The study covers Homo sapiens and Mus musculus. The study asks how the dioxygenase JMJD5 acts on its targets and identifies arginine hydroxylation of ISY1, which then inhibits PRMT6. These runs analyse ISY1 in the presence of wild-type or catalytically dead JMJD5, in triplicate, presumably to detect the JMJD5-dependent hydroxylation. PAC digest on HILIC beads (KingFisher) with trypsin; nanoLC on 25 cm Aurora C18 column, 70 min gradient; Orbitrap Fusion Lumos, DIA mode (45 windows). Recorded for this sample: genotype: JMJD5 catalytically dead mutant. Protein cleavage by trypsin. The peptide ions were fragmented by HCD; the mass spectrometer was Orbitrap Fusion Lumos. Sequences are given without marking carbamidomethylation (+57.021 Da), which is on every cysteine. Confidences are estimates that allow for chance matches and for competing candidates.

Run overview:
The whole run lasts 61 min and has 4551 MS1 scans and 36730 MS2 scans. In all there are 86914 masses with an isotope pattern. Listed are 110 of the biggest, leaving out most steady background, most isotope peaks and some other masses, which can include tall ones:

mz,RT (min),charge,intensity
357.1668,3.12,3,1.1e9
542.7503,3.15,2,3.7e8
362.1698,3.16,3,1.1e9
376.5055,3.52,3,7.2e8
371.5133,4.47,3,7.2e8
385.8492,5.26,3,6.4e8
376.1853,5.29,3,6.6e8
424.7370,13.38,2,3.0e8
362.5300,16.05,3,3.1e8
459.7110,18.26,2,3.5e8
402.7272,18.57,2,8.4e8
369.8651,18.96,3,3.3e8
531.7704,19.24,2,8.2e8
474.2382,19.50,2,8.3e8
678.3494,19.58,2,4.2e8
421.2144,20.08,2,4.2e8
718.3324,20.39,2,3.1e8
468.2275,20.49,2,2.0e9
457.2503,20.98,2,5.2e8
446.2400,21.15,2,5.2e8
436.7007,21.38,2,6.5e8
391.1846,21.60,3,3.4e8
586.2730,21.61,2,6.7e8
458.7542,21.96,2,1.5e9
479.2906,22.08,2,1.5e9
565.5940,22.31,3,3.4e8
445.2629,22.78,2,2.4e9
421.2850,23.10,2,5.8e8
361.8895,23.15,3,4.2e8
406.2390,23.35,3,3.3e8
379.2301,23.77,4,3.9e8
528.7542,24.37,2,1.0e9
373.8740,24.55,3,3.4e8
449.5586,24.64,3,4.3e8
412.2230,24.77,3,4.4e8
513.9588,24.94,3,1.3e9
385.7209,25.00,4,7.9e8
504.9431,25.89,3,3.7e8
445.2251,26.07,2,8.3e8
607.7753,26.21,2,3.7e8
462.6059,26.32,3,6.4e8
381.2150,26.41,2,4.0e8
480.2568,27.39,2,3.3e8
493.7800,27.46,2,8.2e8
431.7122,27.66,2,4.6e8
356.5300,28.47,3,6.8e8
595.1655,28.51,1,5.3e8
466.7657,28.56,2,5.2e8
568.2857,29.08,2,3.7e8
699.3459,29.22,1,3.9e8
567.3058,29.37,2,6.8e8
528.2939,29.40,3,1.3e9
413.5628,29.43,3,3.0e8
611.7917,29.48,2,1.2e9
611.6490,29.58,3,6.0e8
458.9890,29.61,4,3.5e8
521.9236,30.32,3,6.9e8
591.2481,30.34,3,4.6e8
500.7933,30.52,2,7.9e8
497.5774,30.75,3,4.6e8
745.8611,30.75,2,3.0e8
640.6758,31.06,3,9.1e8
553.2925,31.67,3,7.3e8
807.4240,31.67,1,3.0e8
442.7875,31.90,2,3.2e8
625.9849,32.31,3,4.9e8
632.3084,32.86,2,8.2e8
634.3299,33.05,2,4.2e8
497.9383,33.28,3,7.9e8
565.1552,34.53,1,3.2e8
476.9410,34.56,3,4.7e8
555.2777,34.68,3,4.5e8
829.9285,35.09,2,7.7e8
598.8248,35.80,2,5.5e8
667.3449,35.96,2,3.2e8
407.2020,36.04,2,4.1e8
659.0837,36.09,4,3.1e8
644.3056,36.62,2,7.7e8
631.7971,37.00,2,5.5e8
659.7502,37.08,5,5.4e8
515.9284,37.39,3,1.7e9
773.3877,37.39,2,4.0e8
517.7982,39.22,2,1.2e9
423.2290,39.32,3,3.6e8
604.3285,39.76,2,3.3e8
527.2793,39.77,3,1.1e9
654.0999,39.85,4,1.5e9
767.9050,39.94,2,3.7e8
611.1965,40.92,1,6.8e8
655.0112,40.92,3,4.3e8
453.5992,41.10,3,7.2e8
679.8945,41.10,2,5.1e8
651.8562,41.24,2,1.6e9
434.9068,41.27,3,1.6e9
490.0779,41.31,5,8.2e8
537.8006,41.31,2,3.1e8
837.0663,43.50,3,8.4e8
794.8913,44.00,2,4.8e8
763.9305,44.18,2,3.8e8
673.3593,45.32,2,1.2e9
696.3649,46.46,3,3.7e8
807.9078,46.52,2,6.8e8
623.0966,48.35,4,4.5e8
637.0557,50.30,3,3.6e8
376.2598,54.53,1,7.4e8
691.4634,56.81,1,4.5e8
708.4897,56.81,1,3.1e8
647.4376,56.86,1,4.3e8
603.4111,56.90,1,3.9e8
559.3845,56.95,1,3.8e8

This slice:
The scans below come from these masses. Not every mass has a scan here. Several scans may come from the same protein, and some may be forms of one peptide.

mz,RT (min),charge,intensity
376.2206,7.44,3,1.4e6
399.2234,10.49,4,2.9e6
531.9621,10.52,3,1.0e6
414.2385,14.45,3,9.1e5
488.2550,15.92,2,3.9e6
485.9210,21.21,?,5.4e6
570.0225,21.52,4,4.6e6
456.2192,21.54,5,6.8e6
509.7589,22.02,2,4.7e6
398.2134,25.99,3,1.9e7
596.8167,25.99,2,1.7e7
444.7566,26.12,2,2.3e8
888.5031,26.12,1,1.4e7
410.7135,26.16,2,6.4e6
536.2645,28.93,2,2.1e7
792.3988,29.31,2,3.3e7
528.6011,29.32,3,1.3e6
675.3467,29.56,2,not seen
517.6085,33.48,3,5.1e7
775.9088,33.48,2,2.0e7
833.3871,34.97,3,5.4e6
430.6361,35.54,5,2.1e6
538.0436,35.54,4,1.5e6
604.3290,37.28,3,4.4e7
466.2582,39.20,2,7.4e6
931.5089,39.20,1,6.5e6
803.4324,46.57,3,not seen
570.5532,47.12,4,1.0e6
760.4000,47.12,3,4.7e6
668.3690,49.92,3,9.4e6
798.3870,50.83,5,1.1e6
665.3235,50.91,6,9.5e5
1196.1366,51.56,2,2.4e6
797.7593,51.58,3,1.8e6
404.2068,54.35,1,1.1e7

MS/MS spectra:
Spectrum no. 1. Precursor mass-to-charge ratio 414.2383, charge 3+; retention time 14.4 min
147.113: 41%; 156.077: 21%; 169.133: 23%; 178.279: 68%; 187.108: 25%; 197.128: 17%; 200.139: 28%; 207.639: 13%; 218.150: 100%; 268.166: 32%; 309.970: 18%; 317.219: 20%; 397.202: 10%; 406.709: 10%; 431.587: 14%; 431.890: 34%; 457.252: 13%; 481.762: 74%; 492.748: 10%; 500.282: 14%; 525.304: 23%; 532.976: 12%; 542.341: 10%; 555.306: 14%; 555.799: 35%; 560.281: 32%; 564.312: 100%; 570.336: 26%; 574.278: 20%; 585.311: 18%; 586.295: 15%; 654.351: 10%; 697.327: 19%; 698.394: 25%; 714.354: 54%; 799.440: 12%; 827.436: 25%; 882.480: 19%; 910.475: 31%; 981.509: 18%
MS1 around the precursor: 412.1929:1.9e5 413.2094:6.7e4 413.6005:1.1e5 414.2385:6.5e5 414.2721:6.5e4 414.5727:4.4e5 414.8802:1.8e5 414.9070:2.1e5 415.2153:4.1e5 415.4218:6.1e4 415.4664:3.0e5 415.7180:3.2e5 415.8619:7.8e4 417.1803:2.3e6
Identified fragments:
* 147.11 = y1 +K
* 218.15 = y2 +A
* 317.22 = y3 +V
* 207.64 = y4^2 +P
* 500.28 = y9^2
* 564.31 = y10^2 +Q
* 570.34 = b5
* 698.39 = b6 +Q
* 827.44 = b7 +E
* 200.14 = y2-18
* 525.30 = y5-18
* 654.35 = y6-17
* 555.31 = y10-18^2
* 555.80 = y10-17^2
* 542.34 = a5
* 799.44 = a7
* 169.13 = PV-28 internal
* 197.13 = PV internal
* 268.17 = PVA internal
* 457.25 = QRAT internal
Matches:
1) IQRATQEPVAK, confident
Source protein: Inactive tyrosine-protein kinase PEAK1 (PEAK1, Q9H792)

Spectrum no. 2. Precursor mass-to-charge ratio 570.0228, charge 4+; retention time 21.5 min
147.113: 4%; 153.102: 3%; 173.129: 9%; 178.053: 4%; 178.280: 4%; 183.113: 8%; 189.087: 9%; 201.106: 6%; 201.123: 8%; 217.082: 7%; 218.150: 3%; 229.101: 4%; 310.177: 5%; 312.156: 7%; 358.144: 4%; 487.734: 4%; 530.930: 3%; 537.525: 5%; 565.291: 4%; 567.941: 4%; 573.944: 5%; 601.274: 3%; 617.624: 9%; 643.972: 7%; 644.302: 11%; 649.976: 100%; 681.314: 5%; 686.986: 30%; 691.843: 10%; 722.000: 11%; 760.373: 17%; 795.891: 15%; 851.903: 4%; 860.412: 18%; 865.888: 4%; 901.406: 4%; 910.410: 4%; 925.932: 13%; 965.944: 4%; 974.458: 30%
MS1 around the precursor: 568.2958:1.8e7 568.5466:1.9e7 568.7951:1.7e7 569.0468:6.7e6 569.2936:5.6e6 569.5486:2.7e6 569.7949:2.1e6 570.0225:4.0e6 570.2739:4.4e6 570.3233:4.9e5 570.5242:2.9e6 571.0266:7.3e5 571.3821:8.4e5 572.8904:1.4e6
Identified fragments:
* 147.11 = y1 +K
* 218.15 = y2 +A
* 691.84 = y12^2
* 760.37 = y13^2 +H
* 795.89 = y14^2 +A
* 530.93 = y14^3
* 860.41 = y15^2 +E
* 573.94 = y15^3
* 925.93 = y16^2 +M
* 617.62 = y16^3
* 974.46 = y17^2 +P
* 649.98 = y17^3
* 487.73 = y17^4
* 722.00 = y19^3 +SE
* 201.12 = b2 +IS
* 851.90 = y15-17^2
* 965.94 = y17-17^2
* 183.11 = b2-18
* 312.16 = b3-18
* 173.13 = a2
* 189.09 = SE-28 internal
* 201.11 = PM-28 internal
* 217.08 = SE internal
* 229.10 = PM internal
* 358.14 = EPM internal
Matches:
1) ISEPMEAHNEGSNLERHQAK, confident
Source protein: Zinc finger and SCAN domain-containing protein 26 (ZSCAN26, Q16670)

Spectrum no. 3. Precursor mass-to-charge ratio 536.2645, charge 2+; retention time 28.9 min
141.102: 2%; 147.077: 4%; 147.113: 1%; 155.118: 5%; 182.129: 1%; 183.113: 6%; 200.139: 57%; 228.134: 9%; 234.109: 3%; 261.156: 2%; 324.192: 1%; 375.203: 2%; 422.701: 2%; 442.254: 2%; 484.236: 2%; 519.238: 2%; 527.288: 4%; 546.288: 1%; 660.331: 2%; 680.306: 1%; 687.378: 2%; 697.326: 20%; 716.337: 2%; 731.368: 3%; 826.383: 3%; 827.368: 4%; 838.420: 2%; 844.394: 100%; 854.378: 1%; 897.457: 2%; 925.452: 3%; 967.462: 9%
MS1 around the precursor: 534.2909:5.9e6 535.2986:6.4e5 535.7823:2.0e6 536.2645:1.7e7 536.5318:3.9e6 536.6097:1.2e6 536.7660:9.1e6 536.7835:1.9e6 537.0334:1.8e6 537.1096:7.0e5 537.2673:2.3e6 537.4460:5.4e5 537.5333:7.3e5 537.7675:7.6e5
Identified fragments:
* 147.08 = y1 +Q
* 234.11 = y2 +S
* 697.33 = y6
* 844.39 = y7 +F
* 422.70 = y7^2
* 228.13 = b2 +NI
* 375.20 = b3 +F
* 838.42 = b7
* 925.45 = b8 +S
* 680.31 = y6-17
* 826.38 = y7-18
* 827.37 = y7-17
* 200.14 = a2
* 897.46 = a8
Matches:
1) NIFGRYSSQ, probable
Source protein: CDK5 regulatory subunit-associated protein 3 (CDK5RAP3, Q96JB5)

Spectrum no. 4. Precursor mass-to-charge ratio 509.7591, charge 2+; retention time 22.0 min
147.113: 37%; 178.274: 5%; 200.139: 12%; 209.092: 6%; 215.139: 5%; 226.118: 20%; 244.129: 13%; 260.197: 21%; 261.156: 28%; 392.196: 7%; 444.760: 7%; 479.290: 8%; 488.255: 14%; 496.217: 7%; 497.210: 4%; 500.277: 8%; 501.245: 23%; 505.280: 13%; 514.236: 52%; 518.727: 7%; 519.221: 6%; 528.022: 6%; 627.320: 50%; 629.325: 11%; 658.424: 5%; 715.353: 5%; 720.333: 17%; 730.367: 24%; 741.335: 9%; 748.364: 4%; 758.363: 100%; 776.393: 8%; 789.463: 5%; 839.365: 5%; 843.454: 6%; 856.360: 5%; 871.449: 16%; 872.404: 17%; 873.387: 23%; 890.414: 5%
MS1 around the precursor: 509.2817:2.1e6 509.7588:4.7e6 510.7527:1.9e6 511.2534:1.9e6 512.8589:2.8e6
Identified fragments:
* 147.11 = y1 +K
* 261.16 = y2 +N
* 392.20 = y3 +M
* 505.28 = y4 +L
* 748.36 = y7 +GAD
* 514.24 = b5
* 627.32 = b6 +L
* 758.36 = b7 +M
* 872.40 = b8 +N
* 244.13 = y2-17
* 488.26 = y4-17
* 497.21 = b5-17
* 741.34 = b7-17
* 730.37 = a7
* 501.25 = precursor-17^2
Matches:
1) (carb)-ARGADLMNK, probable
Source protein: TBC1 domain family member 5 (TBC1D5, Q92609)

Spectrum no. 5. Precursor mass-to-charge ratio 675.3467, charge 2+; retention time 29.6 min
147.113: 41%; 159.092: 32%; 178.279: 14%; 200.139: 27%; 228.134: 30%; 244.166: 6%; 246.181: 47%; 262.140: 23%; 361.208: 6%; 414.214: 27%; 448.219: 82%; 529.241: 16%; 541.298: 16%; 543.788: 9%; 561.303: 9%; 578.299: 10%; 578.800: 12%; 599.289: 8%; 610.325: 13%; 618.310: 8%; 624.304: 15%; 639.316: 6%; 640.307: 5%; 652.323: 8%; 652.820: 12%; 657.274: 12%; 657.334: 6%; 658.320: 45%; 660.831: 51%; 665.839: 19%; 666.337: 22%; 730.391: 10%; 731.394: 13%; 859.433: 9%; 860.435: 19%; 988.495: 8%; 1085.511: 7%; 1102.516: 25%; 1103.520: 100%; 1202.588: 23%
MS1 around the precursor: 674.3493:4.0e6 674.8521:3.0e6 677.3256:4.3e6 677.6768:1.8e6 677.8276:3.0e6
Identified fragments:
* 147.11 = y1 +K
* 246.18 = y2 +V
* 361.21 = y3 +D
* 610.33 = y10^2
* 730.39 = b6
* 859.43 = b7 +E
* 665.84 = precursor-18^2
* 666.34 = precursor-17^2
* 731.39 = b6 iso1
* 860.44 = b7 iso1
Matches:
1) ELRSMIEQ(deam)DVK isolated at M+1, possible
2) ELRSMIEQDVK isolated at M+2, unlikely
Source protein: TBC1 domain family member 5 (TBC1D5, Q92609)

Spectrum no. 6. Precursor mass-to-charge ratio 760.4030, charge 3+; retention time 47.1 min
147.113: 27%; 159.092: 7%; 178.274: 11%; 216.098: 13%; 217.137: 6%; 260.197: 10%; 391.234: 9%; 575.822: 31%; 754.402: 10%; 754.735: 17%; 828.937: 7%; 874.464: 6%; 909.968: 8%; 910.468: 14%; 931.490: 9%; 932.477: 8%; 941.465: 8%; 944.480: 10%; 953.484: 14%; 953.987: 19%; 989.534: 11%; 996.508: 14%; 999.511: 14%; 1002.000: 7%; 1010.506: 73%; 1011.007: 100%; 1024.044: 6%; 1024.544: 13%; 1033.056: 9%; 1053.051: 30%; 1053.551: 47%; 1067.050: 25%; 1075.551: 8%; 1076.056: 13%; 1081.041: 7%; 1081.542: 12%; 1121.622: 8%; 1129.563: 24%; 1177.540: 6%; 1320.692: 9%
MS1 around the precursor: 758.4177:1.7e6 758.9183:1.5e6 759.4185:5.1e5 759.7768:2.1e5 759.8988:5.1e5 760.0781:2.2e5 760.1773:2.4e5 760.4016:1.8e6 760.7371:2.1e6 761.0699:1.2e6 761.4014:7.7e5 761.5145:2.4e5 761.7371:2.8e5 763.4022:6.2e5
Identified fragments:
* 147.11 = y1 +K
* 260.20 = y2 +I
* 575.82 = y9^2
* 216.10 = b2 +SQ
* 1129.56 = b9
* 909.97 = b14^2
* 953.48 = b15^2 +S
* 1010.51 = b16^2 +N
* 1067.05 = b17^2 +I
* 874.46 = y14-17^2
* 1024.04 = y16-17^2
* 944.48 = b15-18^2
* 1002.00 = b16-17^2
* 754.40 = precursor-18^3
* 159.09 = Imm-W
* 754.74 = precursor-18^3 iso1
* 910.47 = b14^2 iso1
* 953.99 = b15^2 iso1
* 1011.01 = b16^2 iso1
* 1024.54 = y16-17^2 iso1
Matches:
1) SQWISRIEELRAWYSNIK, probable
Source protein: TBC1 domain family member 5 (TBC1D5, Q92609)

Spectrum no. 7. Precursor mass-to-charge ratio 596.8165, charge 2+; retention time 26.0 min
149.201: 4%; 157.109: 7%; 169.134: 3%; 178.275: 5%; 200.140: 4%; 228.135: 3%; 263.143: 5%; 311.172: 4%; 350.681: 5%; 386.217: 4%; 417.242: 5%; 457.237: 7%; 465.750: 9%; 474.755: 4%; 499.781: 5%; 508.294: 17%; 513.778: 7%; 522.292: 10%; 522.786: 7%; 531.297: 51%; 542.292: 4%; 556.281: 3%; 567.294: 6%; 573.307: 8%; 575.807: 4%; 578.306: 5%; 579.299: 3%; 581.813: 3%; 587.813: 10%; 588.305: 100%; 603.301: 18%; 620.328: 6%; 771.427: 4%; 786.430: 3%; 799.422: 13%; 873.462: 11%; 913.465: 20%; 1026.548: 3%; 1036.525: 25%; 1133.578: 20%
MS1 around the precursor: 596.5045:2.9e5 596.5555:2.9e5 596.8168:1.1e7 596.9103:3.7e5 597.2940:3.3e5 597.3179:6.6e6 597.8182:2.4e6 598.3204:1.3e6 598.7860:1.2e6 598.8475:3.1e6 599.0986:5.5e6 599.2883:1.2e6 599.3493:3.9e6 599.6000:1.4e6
Identified fragments:
* 263.14 = y2 +LM
* 573.31 = y5 +PVN
* 786.43 = y7 +GR
* 873.46 = y8 +S
* 1036.53 = y9 +Y
* 620.33 = b5
* 465.75 = b8^2 +PVN
* 522.29 = b9^2 +L
* 556.28 = y5-17
* 603.30 = b5-17
* 350.68 = b6-17^2
* 799.42 = b7-17
* 913.47 = b8-17
* 457.24 = b8-17^2
* 1026.55 = b9-17
* 513.78 = b9-17^2
* 587.81 = precursor-18^2
* 588.31 = precursor-17^2
* 200.14 = NL-28 internal
* 228.14 = NL internal
* 311.17 = PVN internal
Matches:
1) RYSGRPVNLM, confident
Source protein: CDK5 regulatory subunit-associated protein 3 (CDK5RAP3, Q96JB5)

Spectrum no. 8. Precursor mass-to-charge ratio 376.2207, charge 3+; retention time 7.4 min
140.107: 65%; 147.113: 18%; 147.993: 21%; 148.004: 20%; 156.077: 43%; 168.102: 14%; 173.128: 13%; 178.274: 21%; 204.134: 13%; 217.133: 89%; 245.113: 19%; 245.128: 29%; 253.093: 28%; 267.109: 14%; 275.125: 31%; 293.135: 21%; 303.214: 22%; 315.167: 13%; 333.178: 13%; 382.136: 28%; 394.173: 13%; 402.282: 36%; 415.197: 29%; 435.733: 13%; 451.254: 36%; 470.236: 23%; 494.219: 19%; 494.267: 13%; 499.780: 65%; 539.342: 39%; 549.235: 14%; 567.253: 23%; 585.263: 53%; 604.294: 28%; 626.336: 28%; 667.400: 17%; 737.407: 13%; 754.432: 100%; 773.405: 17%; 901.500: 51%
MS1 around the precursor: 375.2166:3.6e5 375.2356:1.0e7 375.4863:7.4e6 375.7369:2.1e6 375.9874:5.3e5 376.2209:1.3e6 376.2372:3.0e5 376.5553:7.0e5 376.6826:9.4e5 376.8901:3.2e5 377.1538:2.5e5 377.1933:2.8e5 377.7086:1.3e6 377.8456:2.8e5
Identified fragments:
* 147.11 = y1 +K
* 303.21 = y2 +R
* 402.28 = y3 +V
* 539.34 = y4 +H
* 667.40 = y5 +Q
* 754.43 = y6 +S
* 901.50 = y7 +F
* 451.25 = y7^2
* 499.78 = y8^2 +P
* 737.41 = y6-17
Matches:
1) KPFSQHVRK, confident
Source protein: Large ribosomal subunit protein eL6 (RPL6, Q02878)

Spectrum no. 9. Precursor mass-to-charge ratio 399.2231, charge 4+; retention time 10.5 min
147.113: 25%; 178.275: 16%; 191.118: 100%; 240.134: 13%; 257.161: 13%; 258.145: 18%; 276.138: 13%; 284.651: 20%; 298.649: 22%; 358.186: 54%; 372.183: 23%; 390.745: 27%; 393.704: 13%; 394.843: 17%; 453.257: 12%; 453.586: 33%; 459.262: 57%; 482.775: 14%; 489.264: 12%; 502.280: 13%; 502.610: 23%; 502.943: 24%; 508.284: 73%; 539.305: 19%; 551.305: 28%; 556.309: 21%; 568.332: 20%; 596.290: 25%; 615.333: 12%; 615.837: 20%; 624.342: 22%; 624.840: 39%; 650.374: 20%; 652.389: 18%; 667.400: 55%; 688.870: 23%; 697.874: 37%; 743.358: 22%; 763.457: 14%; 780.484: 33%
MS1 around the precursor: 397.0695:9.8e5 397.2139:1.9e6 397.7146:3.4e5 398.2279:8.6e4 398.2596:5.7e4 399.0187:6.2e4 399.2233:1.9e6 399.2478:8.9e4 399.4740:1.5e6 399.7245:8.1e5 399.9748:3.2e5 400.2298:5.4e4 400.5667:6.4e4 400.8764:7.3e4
Identified fragments:
* 147.11 = y1 +K
* 568.33 = y4 +RHQ
* 667.40 = y5 +V
* 780.48 = y6 +L
* 390.75 = y6^2
* 459.26 = y11^3
* 508.28 = y12^3 +F
* 257.16 = y2-18
* 258.15 = y2-17
* 551.31 = y4-17
* 650.37 = y5-17
* 763.46 = y6-17
* 191.12 = a2
Matches:
1) AFQRSSHLVRHQK, confident
Source protein: Zinc finger and SCAN domain-containing protein 26 (ZSCAN26, Q16670)

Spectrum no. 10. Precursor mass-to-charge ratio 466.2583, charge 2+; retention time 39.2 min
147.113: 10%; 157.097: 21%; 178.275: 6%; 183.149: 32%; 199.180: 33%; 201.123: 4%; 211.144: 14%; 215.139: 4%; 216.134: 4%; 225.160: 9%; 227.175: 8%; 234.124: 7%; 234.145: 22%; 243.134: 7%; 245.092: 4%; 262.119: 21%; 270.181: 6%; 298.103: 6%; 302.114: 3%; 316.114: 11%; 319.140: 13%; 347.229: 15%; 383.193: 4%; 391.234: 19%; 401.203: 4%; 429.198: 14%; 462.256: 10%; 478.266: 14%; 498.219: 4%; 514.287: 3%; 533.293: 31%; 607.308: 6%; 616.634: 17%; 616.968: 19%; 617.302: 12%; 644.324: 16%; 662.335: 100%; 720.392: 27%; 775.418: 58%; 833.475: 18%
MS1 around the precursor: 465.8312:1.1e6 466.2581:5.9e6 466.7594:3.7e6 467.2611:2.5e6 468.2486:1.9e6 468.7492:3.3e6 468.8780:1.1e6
Identified fragments:
* 147.11 = y1 +K
* 234.15 = y2 +S
* 347.23 = y3 +I
* 462.26 = y4 +D
* 533.29 = y5 +A
* 662.34 = y6 +E
* 775.42 = y7 +I
* 157.10 = b1 +(carb)-L
* 270.18 = b2 +I
* 216.13 = y2-18
* 644.32 = y6-18
* 201.12 = IS internal
* 215.14 = IE-28 internal
* 243.13 = IE internal
* 298.10 = EAD-18 internal
* 316.11 = EAD internal
* 429.20 = IEAD internal
Matches:
1) (carb)-LIEADISK, probable
Source protein: CDK5 regulatory subunit-associated protein 3 (CDK5RAP3, Q96JB5)

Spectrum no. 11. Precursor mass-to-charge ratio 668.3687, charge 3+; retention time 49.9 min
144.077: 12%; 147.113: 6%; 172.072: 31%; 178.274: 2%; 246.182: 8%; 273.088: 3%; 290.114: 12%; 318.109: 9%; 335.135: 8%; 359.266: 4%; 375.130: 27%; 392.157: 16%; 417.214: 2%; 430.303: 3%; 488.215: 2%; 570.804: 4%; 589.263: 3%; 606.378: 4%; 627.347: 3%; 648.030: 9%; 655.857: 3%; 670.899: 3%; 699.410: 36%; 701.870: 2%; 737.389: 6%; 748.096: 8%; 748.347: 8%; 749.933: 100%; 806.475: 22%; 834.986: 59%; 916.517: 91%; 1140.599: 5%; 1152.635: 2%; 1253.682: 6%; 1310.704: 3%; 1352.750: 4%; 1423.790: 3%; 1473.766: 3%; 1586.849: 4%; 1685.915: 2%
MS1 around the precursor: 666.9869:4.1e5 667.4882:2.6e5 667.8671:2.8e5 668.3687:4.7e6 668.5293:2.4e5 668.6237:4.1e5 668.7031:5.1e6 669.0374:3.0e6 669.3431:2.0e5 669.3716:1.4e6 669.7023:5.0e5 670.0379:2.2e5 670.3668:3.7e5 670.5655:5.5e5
Identified fragments:
* 147.11 = y1 +K
* 246.18 = y2 +V
* 359.27 = y3 +L
* 430.30 = y4 +A
* 606.38 = y11^2
* 670.90 = y12^2 +E
* 699.41 = y13^2 +G
* 749.93 = y14^2 +T
* 806.48 = y15^2 +I
* 834.99 = y16^2 +G
* 916.52 = y17^2 +Y
* 172.07 = b1 +(carb)-Q
* 335.14 = b2 +Y
* 392.16 = b3 +G
* 318.11 = b2-17
* 375.13 = b3-17
* 488.22 = b4-17
* 589.26 = b5-17
* 144.08 = a1
Matches:
1) (carb)-QYGITGENVRGELLALVK, possible
Source protein: CDK5 regulatory subunit-associated protein 3 (CDK5RAP3, Q96JB5), if the peptide is right

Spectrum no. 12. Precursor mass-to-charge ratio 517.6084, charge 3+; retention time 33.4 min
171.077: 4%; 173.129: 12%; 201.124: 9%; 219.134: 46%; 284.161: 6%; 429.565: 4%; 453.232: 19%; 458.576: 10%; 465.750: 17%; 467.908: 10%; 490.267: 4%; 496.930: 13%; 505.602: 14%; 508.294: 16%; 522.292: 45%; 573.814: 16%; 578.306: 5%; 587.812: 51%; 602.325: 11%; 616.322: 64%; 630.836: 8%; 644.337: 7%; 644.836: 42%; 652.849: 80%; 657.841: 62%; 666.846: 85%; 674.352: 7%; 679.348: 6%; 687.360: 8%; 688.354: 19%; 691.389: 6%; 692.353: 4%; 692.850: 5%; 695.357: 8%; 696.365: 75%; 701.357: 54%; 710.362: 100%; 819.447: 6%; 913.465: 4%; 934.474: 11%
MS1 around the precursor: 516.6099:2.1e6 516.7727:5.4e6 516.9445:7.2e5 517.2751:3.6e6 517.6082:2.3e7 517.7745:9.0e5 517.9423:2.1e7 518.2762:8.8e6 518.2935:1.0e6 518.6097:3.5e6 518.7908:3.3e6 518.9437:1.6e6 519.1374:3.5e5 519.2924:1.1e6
Identified fragments:
* 219.13 = y2 +SL
* 465.75 = b8^2
* 522.29 = b9^2 +L
* 587.81 = b10^2 +M
* 616.32 = b11^2 +G
* 666.85 = b12^2 +T
* 710.36 = b13^2 +S
* 201.12 = y2-18
* 913.47 = b8-17
* 657.84 = b12-18^2
* 701.36 = b13-18^2
Matches:
1) RYSGRPVNLMGTSL, probable
Source protein: CDK5 regulatory subunit-associated protein 3 (CDK5RAP3, Q96JB5)

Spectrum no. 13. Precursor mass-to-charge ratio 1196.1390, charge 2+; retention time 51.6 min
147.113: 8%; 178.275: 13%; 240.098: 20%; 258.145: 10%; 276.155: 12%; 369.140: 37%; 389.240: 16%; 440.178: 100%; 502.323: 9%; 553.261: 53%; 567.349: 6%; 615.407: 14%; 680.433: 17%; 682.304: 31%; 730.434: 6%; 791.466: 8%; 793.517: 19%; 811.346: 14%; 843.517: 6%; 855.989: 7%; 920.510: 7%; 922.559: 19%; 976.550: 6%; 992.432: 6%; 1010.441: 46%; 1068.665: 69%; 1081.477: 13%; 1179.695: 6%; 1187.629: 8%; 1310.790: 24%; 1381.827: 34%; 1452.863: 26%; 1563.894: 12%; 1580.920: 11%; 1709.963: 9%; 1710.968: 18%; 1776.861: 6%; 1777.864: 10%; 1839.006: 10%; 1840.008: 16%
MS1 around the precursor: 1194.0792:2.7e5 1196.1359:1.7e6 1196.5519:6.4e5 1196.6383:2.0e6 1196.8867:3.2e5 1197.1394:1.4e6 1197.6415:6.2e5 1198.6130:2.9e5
Identified fragments:
* 147.11 = y1 +K
* 276.16 = y2 +E
* 389.24 = y3 +L
* 502.32 = y4 +L
* 615.41 = y5 +L
* 730.43 = y6 +D
* 843.52 = y7 +L
* 1068.67 = y9 +PK
* 1310.79 = y11 +LE
* 1381.83 = y12 +A
* 1452.86 = y13 +A
* 1580.92 = y14 +Q
* 1709.96 = y15 +E
* 1839.01 = y16 +E
* 976.55 = y17^2 +L
* 240.10 = b2 +(pyro)-QQ
* 369.14 = b3 +E
* 440.18 = b4 +A
* 553.26 = b5 +L
* 682.30 = b6 +E
* 811.35 = b7 +E
* 1010.44 = b9 +QA
* 1081.48 = b10 +A
* 1776.86 = b16
* 258.15 = y2-18
* 1179.70 = y10-18
* 1563.89 = y14-17
* 992.43 = b9-18
* 1187.63 = precursor-17^2
* 567.35 = PKLDL internal
* 680.43 = PKLDLL internal
* 1710.97 = y15 iso1
* 1777.86 = b16 iso1
* 1840.01 = y16 iso1
Matches:
1) (pyro)-QQEALEEQAALEPKLDLLLEK, confident
Source protein: CDK5 regulatory subunit-associated protein 3 (CDK5RAP3, Q96JB5)

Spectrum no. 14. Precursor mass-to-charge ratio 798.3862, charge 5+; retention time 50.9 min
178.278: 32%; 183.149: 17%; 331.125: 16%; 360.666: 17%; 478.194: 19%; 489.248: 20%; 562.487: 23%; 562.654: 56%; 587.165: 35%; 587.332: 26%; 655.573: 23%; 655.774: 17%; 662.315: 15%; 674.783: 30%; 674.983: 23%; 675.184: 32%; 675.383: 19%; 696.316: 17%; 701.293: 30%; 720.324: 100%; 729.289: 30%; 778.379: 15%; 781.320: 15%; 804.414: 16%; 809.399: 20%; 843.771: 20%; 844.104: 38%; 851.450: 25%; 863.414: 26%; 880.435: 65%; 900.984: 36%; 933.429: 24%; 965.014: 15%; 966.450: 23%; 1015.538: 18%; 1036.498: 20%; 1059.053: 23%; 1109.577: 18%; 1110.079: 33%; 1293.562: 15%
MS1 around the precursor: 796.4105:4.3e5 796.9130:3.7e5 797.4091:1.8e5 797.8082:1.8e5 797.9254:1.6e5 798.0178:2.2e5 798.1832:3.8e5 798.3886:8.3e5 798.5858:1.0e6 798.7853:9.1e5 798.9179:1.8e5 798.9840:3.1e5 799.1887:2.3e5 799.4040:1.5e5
Identified fragments:
* 720.32 = y6
* 360.67 = y6^2
* 1293.56 = y12
* 933.43 = y24^3
* 966.45 = y25^3 +V
* 1036.50 = y27^3 +PI
* 696.32 = b6
* 809.40 = b7 +L
* 880.44 = b8 +A
* 489.25 = b9^2 +P
* 863.41 = b8-17
Matches:
1) QGMHELLAPIVFVLHCDHQAFLHASESAQPSEEMK isolated at M+1, probable
Source protein: TBC1 domain family member 5 (TBC1D5, Q92609)

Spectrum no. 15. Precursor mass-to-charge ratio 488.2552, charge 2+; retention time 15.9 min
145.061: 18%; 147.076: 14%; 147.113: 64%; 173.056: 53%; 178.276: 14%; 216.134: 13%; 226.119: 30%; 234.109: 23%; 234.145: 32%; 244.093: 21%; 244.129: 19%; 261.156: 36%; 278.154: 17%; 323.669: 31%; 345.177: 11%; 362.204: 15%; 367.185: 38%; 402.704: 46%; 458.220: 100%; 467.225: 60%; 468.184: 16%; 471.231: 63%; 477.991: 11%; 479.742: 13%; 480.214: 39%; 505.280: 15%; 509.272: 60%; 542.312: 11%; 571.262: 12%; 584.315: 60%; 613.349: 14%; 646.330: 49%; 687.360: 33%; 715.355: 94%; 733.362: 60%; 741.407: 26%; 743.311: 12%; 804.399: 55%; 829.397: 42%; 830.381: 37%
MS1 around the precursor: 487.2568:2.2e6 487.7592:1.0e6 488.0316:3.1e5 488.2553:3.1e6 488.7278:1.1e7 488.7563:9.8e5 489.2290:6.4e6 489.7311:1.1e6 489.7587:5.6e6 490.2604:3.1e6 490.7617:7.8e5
Relative to scan 4, this peptide measures about 43.01 Da lighter. The peaks in common include scan 4's y1, y2 and y4. Moved by the same mass: that scan's b5 to 471.23, b6 to 584.32, b7 to 715.36, b8 to 829.40.
Identified fragments:
* 147.11 = y1 +K
* 261.16 = y2 +N
* 505.28 = y4 +LM
* 471.23 = b5
* 584.32 = b6 +L
* 715.36 = b7 +M
* 829.40 = b8 +N
* 244.13 = y2-17
* 687.36 = a7
* 479.74 = precursor-17^2
* 244.09 = GAD internal
Matches:
1) ARGADLMNK, confident
Source protein: TBC1 domain family member 5 (TBC1D5, Q92609)

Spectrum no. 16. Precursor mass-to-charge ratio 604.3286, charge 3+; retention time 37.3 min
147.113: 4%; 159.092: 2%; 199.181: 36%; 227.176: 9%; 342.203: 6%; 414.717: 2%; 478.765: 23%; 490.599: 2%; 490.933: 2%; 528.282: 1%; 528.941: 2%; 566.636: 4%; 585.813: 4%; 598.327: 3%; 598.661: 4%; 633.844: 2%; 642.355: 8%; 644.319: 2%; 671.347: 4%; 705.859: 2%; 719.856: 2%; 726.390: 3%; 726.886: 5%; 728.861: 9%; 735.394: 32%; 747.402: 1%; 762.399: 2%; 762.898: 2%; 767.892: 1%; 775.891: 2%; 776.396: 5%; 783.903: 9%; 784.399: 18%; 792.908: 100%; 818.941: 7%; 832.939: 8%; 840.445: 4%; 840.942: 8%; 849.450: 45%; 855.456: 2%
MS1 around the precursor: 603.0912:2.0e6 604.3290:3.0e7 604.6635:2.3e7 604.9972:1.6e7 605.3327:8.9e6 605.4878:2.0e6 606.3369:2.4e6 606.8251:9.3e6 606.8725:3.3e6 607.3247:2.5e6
Identified fragments:
* 147.11 = y1 +K
* 644.32 = y5
* 478.77 = y7^2 +RR
* 585.81 = y9^2 +VD
* 642.36 = y10^2 +L
* 735.39 = y11^2 +W
* 490.60 = y11^3
* 792.91 = y12^2 +D
* 528.94 = y12^3
* 849.45 = y13^2 +L
* 566.64 = y13^3
* 227.18 = b2 +LL
* 342.20 = b3 +D
* 528.28 = b4 +W
* 855.46 = b7 +LVD
* 776.40 = b12^2
* 832.94 = b13^2 +L
* 633.84 = y10-17^2
* 726.39 = y11-18^2
* 726.89 = y11-17^2
* 783.90 = y12-18^2
* 784.40 = y12-17^2
* 840.45 = y13-18^2
* 840.94 = y13-17^2
* 199.18 = a2
* 598.33 = precursor-18^3
* 598.66 = precursor-17^3
* 159.09 = Imm-W
* 490.93 = y11^3 iso1
Matches:
1) LLDWLVDRRHCSLK, confident
Source protein: CDK5 regulatory subunit-associated protein 3 (CDK5RAP3, Q96JB5)

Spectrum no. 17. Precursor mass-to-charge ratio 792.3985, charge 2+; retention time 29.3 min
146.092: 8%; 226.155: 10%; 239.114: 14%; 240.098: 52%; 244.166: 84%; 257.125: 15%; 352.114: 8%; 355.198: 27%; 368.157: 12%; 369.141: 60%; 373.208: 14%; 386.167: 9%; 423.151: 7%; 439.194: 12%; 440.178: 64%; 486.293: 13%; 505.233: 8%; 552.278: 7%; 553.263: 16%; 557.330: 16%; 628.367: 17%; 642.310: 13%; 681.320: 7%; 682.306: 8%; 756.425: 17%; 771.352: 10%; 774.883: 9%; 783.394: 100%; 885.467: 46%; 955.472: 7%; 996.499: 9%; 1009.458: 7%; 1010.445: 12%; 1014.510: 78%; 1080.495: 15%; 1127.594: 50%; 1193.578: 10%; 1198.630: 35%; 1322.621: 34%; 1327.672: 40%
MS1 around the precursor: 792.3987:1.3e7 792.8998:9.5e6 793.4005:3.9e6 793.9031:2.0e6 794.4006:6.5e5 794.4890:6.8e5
Identified fragments:
* 244.17 = y2 +PK
* 373.21 = y3 +E
* 486.29 = y4 +L
* 557.33 = y5 +A
* 628.37 = y6 +A
* 756.43 = y7 +Q
* 885.47 = y8 +E
* 1014.51 = y9 +E
* 1127.59 = y10 +L
* 1198.63 = y11 +A
* 1327.67 = y12 +E
* 257.13 = b2 +QQ
* 386.17 = b3 +E
* 226.16 = y2-18
* 355.20 = y3-18
* 996.50 = y9-18
* 239.11 = b2-18
* 240.10 = b2-17
* 368.16 = b3-18
* 369.14 = b3-17
* 439.19 = b4-18
* 440.18 = b4-17
* 552.28 = b5-18
* 553.26 = b5-17
* 681.32 = b6-18
* 682.31 = b6-17
* 1009.46 = b9-18
* 1010.45 = b9-17
* 1080.50 = b10-18
* 1193.58 = b11-18
* 1322.62 = b12-18
* 783.39 = precursor-18^2
Matches:
1) QQEALEEQAALEPK, confident
Source protein: CDK5 regulatory subunit-associated protein 3 (CDK5RAP3, Q96JB5)

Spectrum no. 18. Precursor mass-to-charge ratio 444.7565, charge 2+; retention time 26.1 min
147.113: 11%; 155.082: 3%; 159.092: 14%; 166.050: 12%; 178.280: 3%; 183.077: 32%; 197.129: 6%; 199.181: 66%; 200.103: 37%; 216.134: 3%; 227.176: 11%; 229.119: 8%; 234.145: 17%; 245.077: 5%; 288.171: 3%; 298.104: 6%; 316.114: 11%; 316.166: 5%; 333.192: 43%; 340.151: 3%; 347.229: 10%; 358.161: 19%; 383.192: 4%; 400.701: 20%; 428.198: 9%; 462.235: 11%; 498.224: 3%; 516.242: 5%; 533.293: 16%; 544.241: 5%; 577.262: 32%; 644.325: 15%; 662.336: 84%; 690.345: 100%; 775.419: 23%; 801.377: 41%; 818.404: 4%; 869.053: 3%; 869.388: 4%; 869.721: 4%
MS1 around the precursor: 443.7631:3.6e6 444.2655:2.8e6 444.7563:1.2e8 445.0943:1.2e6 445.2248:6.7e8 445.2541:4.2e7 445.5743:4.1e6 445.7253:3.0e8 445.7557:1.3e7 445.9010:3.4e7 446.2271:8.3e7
Relative to scan 10, the neutral mass is about 43.00 Da lighter. The peaks in common include that scan's y1, y2, y3, y5, y6 and y7. Moved by the same mass: scan 10's b2 to 227.18.
Identified fragments:
* 147.11 = y1 +K
* 234.15 = y2 +S
* 347.23 = y3 +I
* 533.29 = y5 +AD
* 662.34 = y6 +E
* 775.42 = y7 +I
* 227.18 = b2 +LI
* 216.13 = y2-18
* 644.33 = y6-18
* 199.18 = a2
* 298.10 = EAD-18 internal
* 316.11 = EAD internal
Matches:
1) LIEADISK, confident
Source protein: CDK5 regulatory subunit-associated protein 3 (CDK5RAP3, Q96JB5)
Probably co-isolated: AQLDEWK [z=2] - b2 200.10, y2 333.19, y3 462.24, y4 577.26, y5 690.35, y6 818.40

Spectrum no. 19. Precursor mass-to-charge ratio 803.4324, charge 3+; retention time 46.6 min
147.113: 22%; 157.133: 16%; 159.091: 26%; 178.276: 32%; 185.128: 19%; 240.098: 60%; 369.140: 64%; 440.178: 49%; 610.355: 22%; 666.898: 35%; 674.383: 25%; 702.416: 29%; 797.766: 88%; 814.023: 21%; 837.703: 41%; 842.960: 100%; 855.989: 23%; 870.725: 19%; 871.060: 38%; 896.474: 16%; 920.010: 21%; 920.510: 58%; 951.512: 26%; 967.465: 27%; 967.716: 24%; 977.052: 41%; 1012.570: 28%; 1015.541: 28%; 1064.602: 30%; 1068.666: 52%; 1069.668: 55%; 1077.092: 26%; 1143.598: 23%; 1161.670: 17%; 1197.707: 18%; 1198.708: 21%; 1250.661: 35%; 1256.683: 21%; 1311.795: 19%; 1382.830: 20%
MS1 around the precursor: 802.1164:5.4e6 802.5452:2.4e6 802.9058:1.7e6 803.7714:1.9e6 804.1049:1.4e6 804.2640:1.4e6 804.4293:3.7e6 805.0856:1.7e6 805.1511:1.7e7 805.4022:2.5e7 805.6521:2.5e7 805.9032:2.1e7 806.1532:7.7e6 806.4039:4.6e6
Identified fragments:
* 147.11 = y1 +K
* 1068.67 = y9
* 1197.71 = y10 +E
* 920.01 = y16^2
* 240.10 = b2-17
* 369.14 = b3-17
* 440.18 = b4-17
* 797.77 = precursor-17^3
* 1069.67 = y9 iso1
* 1198.71 = y10 iso1
Matches:
1) QQEALEEQAALEPKLDLLLEK, possible
Source protein: CDK5 regulatory subunit-associated protein 3 (CDK5RAP3, Q96JB5), if the peptide is right

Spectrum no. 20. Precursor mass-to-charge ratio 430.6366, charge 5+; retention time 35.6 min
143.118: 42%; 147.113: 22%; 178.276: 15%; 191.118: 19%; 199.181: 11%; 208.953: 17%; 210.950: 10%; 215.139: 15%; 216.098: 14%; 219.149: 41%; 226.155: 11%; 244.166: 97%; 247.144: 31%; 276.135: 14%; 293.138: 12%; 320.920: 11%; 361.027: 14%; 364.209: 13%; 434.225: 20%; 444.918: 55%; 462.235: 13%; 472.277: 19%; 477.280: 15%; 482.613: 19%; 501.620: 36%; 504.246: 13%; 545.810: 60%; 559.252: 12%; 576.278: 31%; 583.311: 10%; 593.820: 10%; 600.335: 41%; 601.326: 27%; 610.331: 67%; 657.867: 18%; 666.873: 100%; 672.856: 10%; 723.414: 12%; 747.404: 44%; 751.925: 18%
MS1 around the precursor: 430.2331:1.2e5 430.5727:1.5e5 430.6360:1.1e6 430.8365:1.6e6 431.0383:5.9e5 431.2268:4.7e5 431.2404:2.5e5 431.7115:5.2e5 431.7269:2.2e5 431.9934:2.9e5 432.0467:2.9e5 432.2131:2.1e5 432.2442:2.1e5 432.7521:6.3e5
Identified fragments:
* 147.11 = y1 +K
* 434.23 = y4 +TGE
* 477.28 = y8^2
* 545.81 = y9^2 +H
* 364.21 = y9^3
* 610.33 = y10^2 +E
* 666.87 = y11^2 +L
* 444.92 = y11^3
* 723.41 = y12^2 +L
* 482.61 = y12^3
* 751.93 = y13^2 +G
* 501.62 = y13^3
* 247.14 = b2 +VF
* 462.24 = b4 +SQ
* 576.28 = b5 +N
* 601.33 = y10-18^2
* 657.87 = y11-18^2
* 559.25 = b5-17
* 219.15 = a2
* 216.10 = SQ internal
Matches:
1) VFSQNAGLLEHLRIHTGEK, confident
Source protein: Zinc finger and SCAN domain-containing protein 26 (ZSCAN26, Q16670)

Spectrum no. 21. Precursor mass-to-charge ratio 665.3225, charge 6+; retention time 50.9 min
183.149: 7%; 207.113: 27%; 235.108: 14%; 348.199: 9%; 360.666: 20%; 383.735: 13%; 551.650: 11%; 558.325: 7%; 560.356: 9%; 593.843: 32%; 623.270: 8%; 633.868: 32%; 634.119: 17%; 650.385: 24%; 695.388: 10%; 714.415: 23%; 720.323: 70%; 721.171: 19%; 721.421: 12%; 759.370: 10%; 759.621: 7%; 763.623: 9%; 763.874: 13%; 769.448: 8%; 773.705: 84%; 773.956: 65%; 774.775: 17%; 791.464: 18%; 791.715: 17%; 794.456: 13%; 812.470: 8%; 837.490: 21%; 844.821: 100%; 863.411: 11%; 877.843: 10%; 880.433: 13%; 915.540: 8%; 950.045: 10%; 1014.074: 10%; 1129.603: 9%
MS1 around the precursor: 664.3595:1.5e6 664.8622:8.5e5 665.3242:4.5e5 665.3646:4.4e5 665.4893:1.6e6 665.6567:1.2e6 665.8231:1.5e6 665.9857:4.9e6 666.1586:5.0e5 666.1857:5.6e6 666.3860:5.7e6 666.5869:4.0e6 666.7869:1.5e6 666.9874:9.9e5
Identified fragments:
* 623.27 = y5
* 720.32 = y6 +P
* 360.67 = y6^2
* 880.43 = b8
* 863.41 = b8-17
Matches:
1) QGMHELLAPIVFVLHCDHQAFLHASESAQPSEEMK, possible
Source protein: TBC1 domain family member 5 (TBC1D5, Q92609), if the peptide is right

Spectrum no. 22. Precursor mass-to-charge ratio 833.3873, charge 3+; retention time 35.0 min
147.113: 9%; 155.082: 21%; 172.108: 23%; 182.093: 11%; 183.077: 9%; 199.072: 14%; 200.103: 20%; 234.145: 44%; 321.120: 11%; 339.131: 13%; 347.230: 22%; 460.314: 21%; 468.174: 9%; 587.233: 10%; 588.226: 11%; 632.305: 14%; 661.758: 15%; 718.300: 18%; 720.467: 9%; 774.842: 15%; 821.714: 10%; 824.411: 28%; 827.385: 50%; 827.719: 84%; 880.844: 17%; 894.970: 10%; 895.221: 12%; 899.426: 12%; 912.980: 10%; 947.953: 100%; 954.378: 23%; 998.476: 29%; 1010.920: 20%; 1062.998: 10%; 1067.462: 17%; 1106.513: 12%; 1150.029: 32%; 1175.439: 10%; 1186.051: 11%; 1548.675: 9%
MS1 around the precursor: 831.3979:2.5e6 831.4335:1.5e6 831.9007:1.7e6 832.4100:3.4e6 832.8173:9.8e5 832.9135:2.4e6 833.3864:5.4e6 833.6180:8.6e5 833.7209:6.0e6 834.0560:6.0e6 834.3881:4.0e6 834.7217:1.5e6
Identified fragments:
* 147.11 = y1 +K
* 234.15 = y2 +S
* 347.23 = y3 +I
* 460.31 = y4 +L
* 720.47 = y6 +FI
* 899.43 = y16^2
* 947.95 = y17^2 +P
* 998.48 = y18^2 +T
* 1063.00 = y19^2 +E
* 1106.51 = y20^2 +S
* 1150.03 = y21^2 +S
* 200.10 = b2 +QA
* 182.09 = b2-18
* 183.08 = b2-17
* 587.23 = b6-17
* 880.84 = b17-18^2
* 954.38 = b18-18^2
* 1010.92 = b19-18^2
* 1067.46 = b20-18^2
* 172.11 = a2
* 827.39 = precursor-18^3
* 827.72 = precursor-17^3
* 155.08 = PG internal
Matches:
1) QASSETPGCTDRGNSDDFILISK, confident
Source protein: TBC1 domain family member 5 (TBC1D5, Q92609)

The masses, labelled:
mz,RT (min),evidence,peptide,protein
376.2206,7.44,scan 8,KPFSQHVRK,RPL6
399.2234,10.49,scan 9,AFQRSSHLVRHQK,ZSCAN26
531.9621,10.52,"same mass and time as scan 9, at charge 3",AFQRSSHLVRHQK,ZSCAN26
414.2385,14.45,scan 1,IQRATQEPVAK,PEAK1
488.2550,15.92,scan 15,ARGADLMNK,TBC1D5
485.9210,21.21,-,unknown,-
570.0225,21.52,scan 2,ISEPMEAHNEGSNLERHQAK,ZSCAN26
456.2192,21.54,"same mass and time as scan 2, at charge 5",ISEPMEAHNEGSNLERHQAK,ZSCAN26
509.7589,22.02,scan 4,(carb)-ARGADLMNK,TBC1D5
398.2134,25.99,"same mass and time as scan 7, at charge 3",RYSGRPVNLM,CDK5RAP3
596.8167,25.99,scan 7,RYSGRPVNLM,CDK5RAP3
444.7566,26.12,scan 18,LIEADISK,CDK5RAP3
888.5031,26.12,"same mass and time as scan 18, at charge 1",LIEADISK,CDK5RAP3
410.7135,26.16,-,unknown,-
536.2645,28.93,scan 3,NIFGRYSSQ,CDK5RAP3
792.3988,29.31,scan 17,QQEALEEQAALEPK,CDK5RAP3
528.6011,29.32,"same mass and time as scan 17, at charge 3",QQEALEEQAALEPK,CDK5RAP3
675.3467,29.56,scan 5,ELRSMIEQ(deam)DVK isolated at M+1 (uncertain),TBC1D5
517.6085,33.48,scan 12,RYSGRPVNLMGTSL,CDK5RAP3
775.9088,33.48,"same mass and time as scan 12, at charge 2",RYSGRPVNLMGTSL,CDK5RAP3
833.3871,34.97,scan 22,QASSETPGCTDRGNSDDFILISK,TBC1D5
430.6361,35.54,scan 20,VFSQNAGLLEHLRIHTGEK,ZSCAN26
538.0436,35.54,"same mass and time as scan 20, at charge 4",VFSQNAGLLEHLRIHTGEK,ZSCAN26
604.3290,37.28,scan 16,LLDWLVDRRHCSLK,CDK5RAP3
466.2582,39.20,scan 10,(carb)-LIEADISK,CDK5RAP3
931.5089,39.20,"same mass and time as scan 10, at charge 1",(carb)-LIEADISK,CDK5RAP3
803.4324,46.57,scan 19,QQEALEEQAALEPKLDLLLEK (uncertain),"CDK5RAP3, if the peptide is right"
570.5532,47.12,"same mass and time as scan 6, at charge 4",SQWISRIEELRAWYSNIK,TBC1D5
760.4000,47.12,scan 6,SQWISRIEELRAWYSNIK,TBC1D5
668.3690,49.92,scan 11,(carb)-QYGITGENVRGELLALVK (uncertain),"CDK5RAP3, if the peptide is right"
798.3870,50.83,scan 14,QGMHELLAPIVFVLHCDHQAFLHASESAQPSEEMK isolated at M+1,TBC1D5
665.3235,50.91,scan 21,QGMHELLAPIVFVLHCDHQAFLHASESAQPSEEMK (uncertain),"TBC1D5, if the peptide is right"
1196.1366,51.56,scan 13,(pyro)-QQEALEEQAALEPKLDLLLEK,CDK5RAP3
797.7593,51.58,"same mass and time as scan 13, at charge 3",(pyro)-QQEALEEQAALEPKLDLLLEK,CDK5RAP3
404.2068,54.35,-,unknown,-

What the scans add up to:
- Scans 2, 9 and 20: 3 peptides of Zinc finger and SCAN domain-containing protein 26 (ZSCAN26, Q16670). These scans cover residues 205-224, 290-302 and 318-336 of its 478 residues.
- Scans 3, 7, 10, 12, 13, 16, 17 and 18: 7 peptides of CDK5 regulatory subunit-associated protein 3 (CDK5RAP3, Q96JB5). These scans cover residues 16-29, 84-92, 458-478 and 485-506 of its 506 residues. Scans 11 and 19 may belong here too.
- Scans 4, 5, 6, 14, 15 and 22: 5 peptides of TBC1 domain family member 5 (TBC1D5, Q92609). These scans cover residues 103-120, 158-168, 204-238, 434-442 and 698-720 of its 795 residues. Scan 21 may belong here too.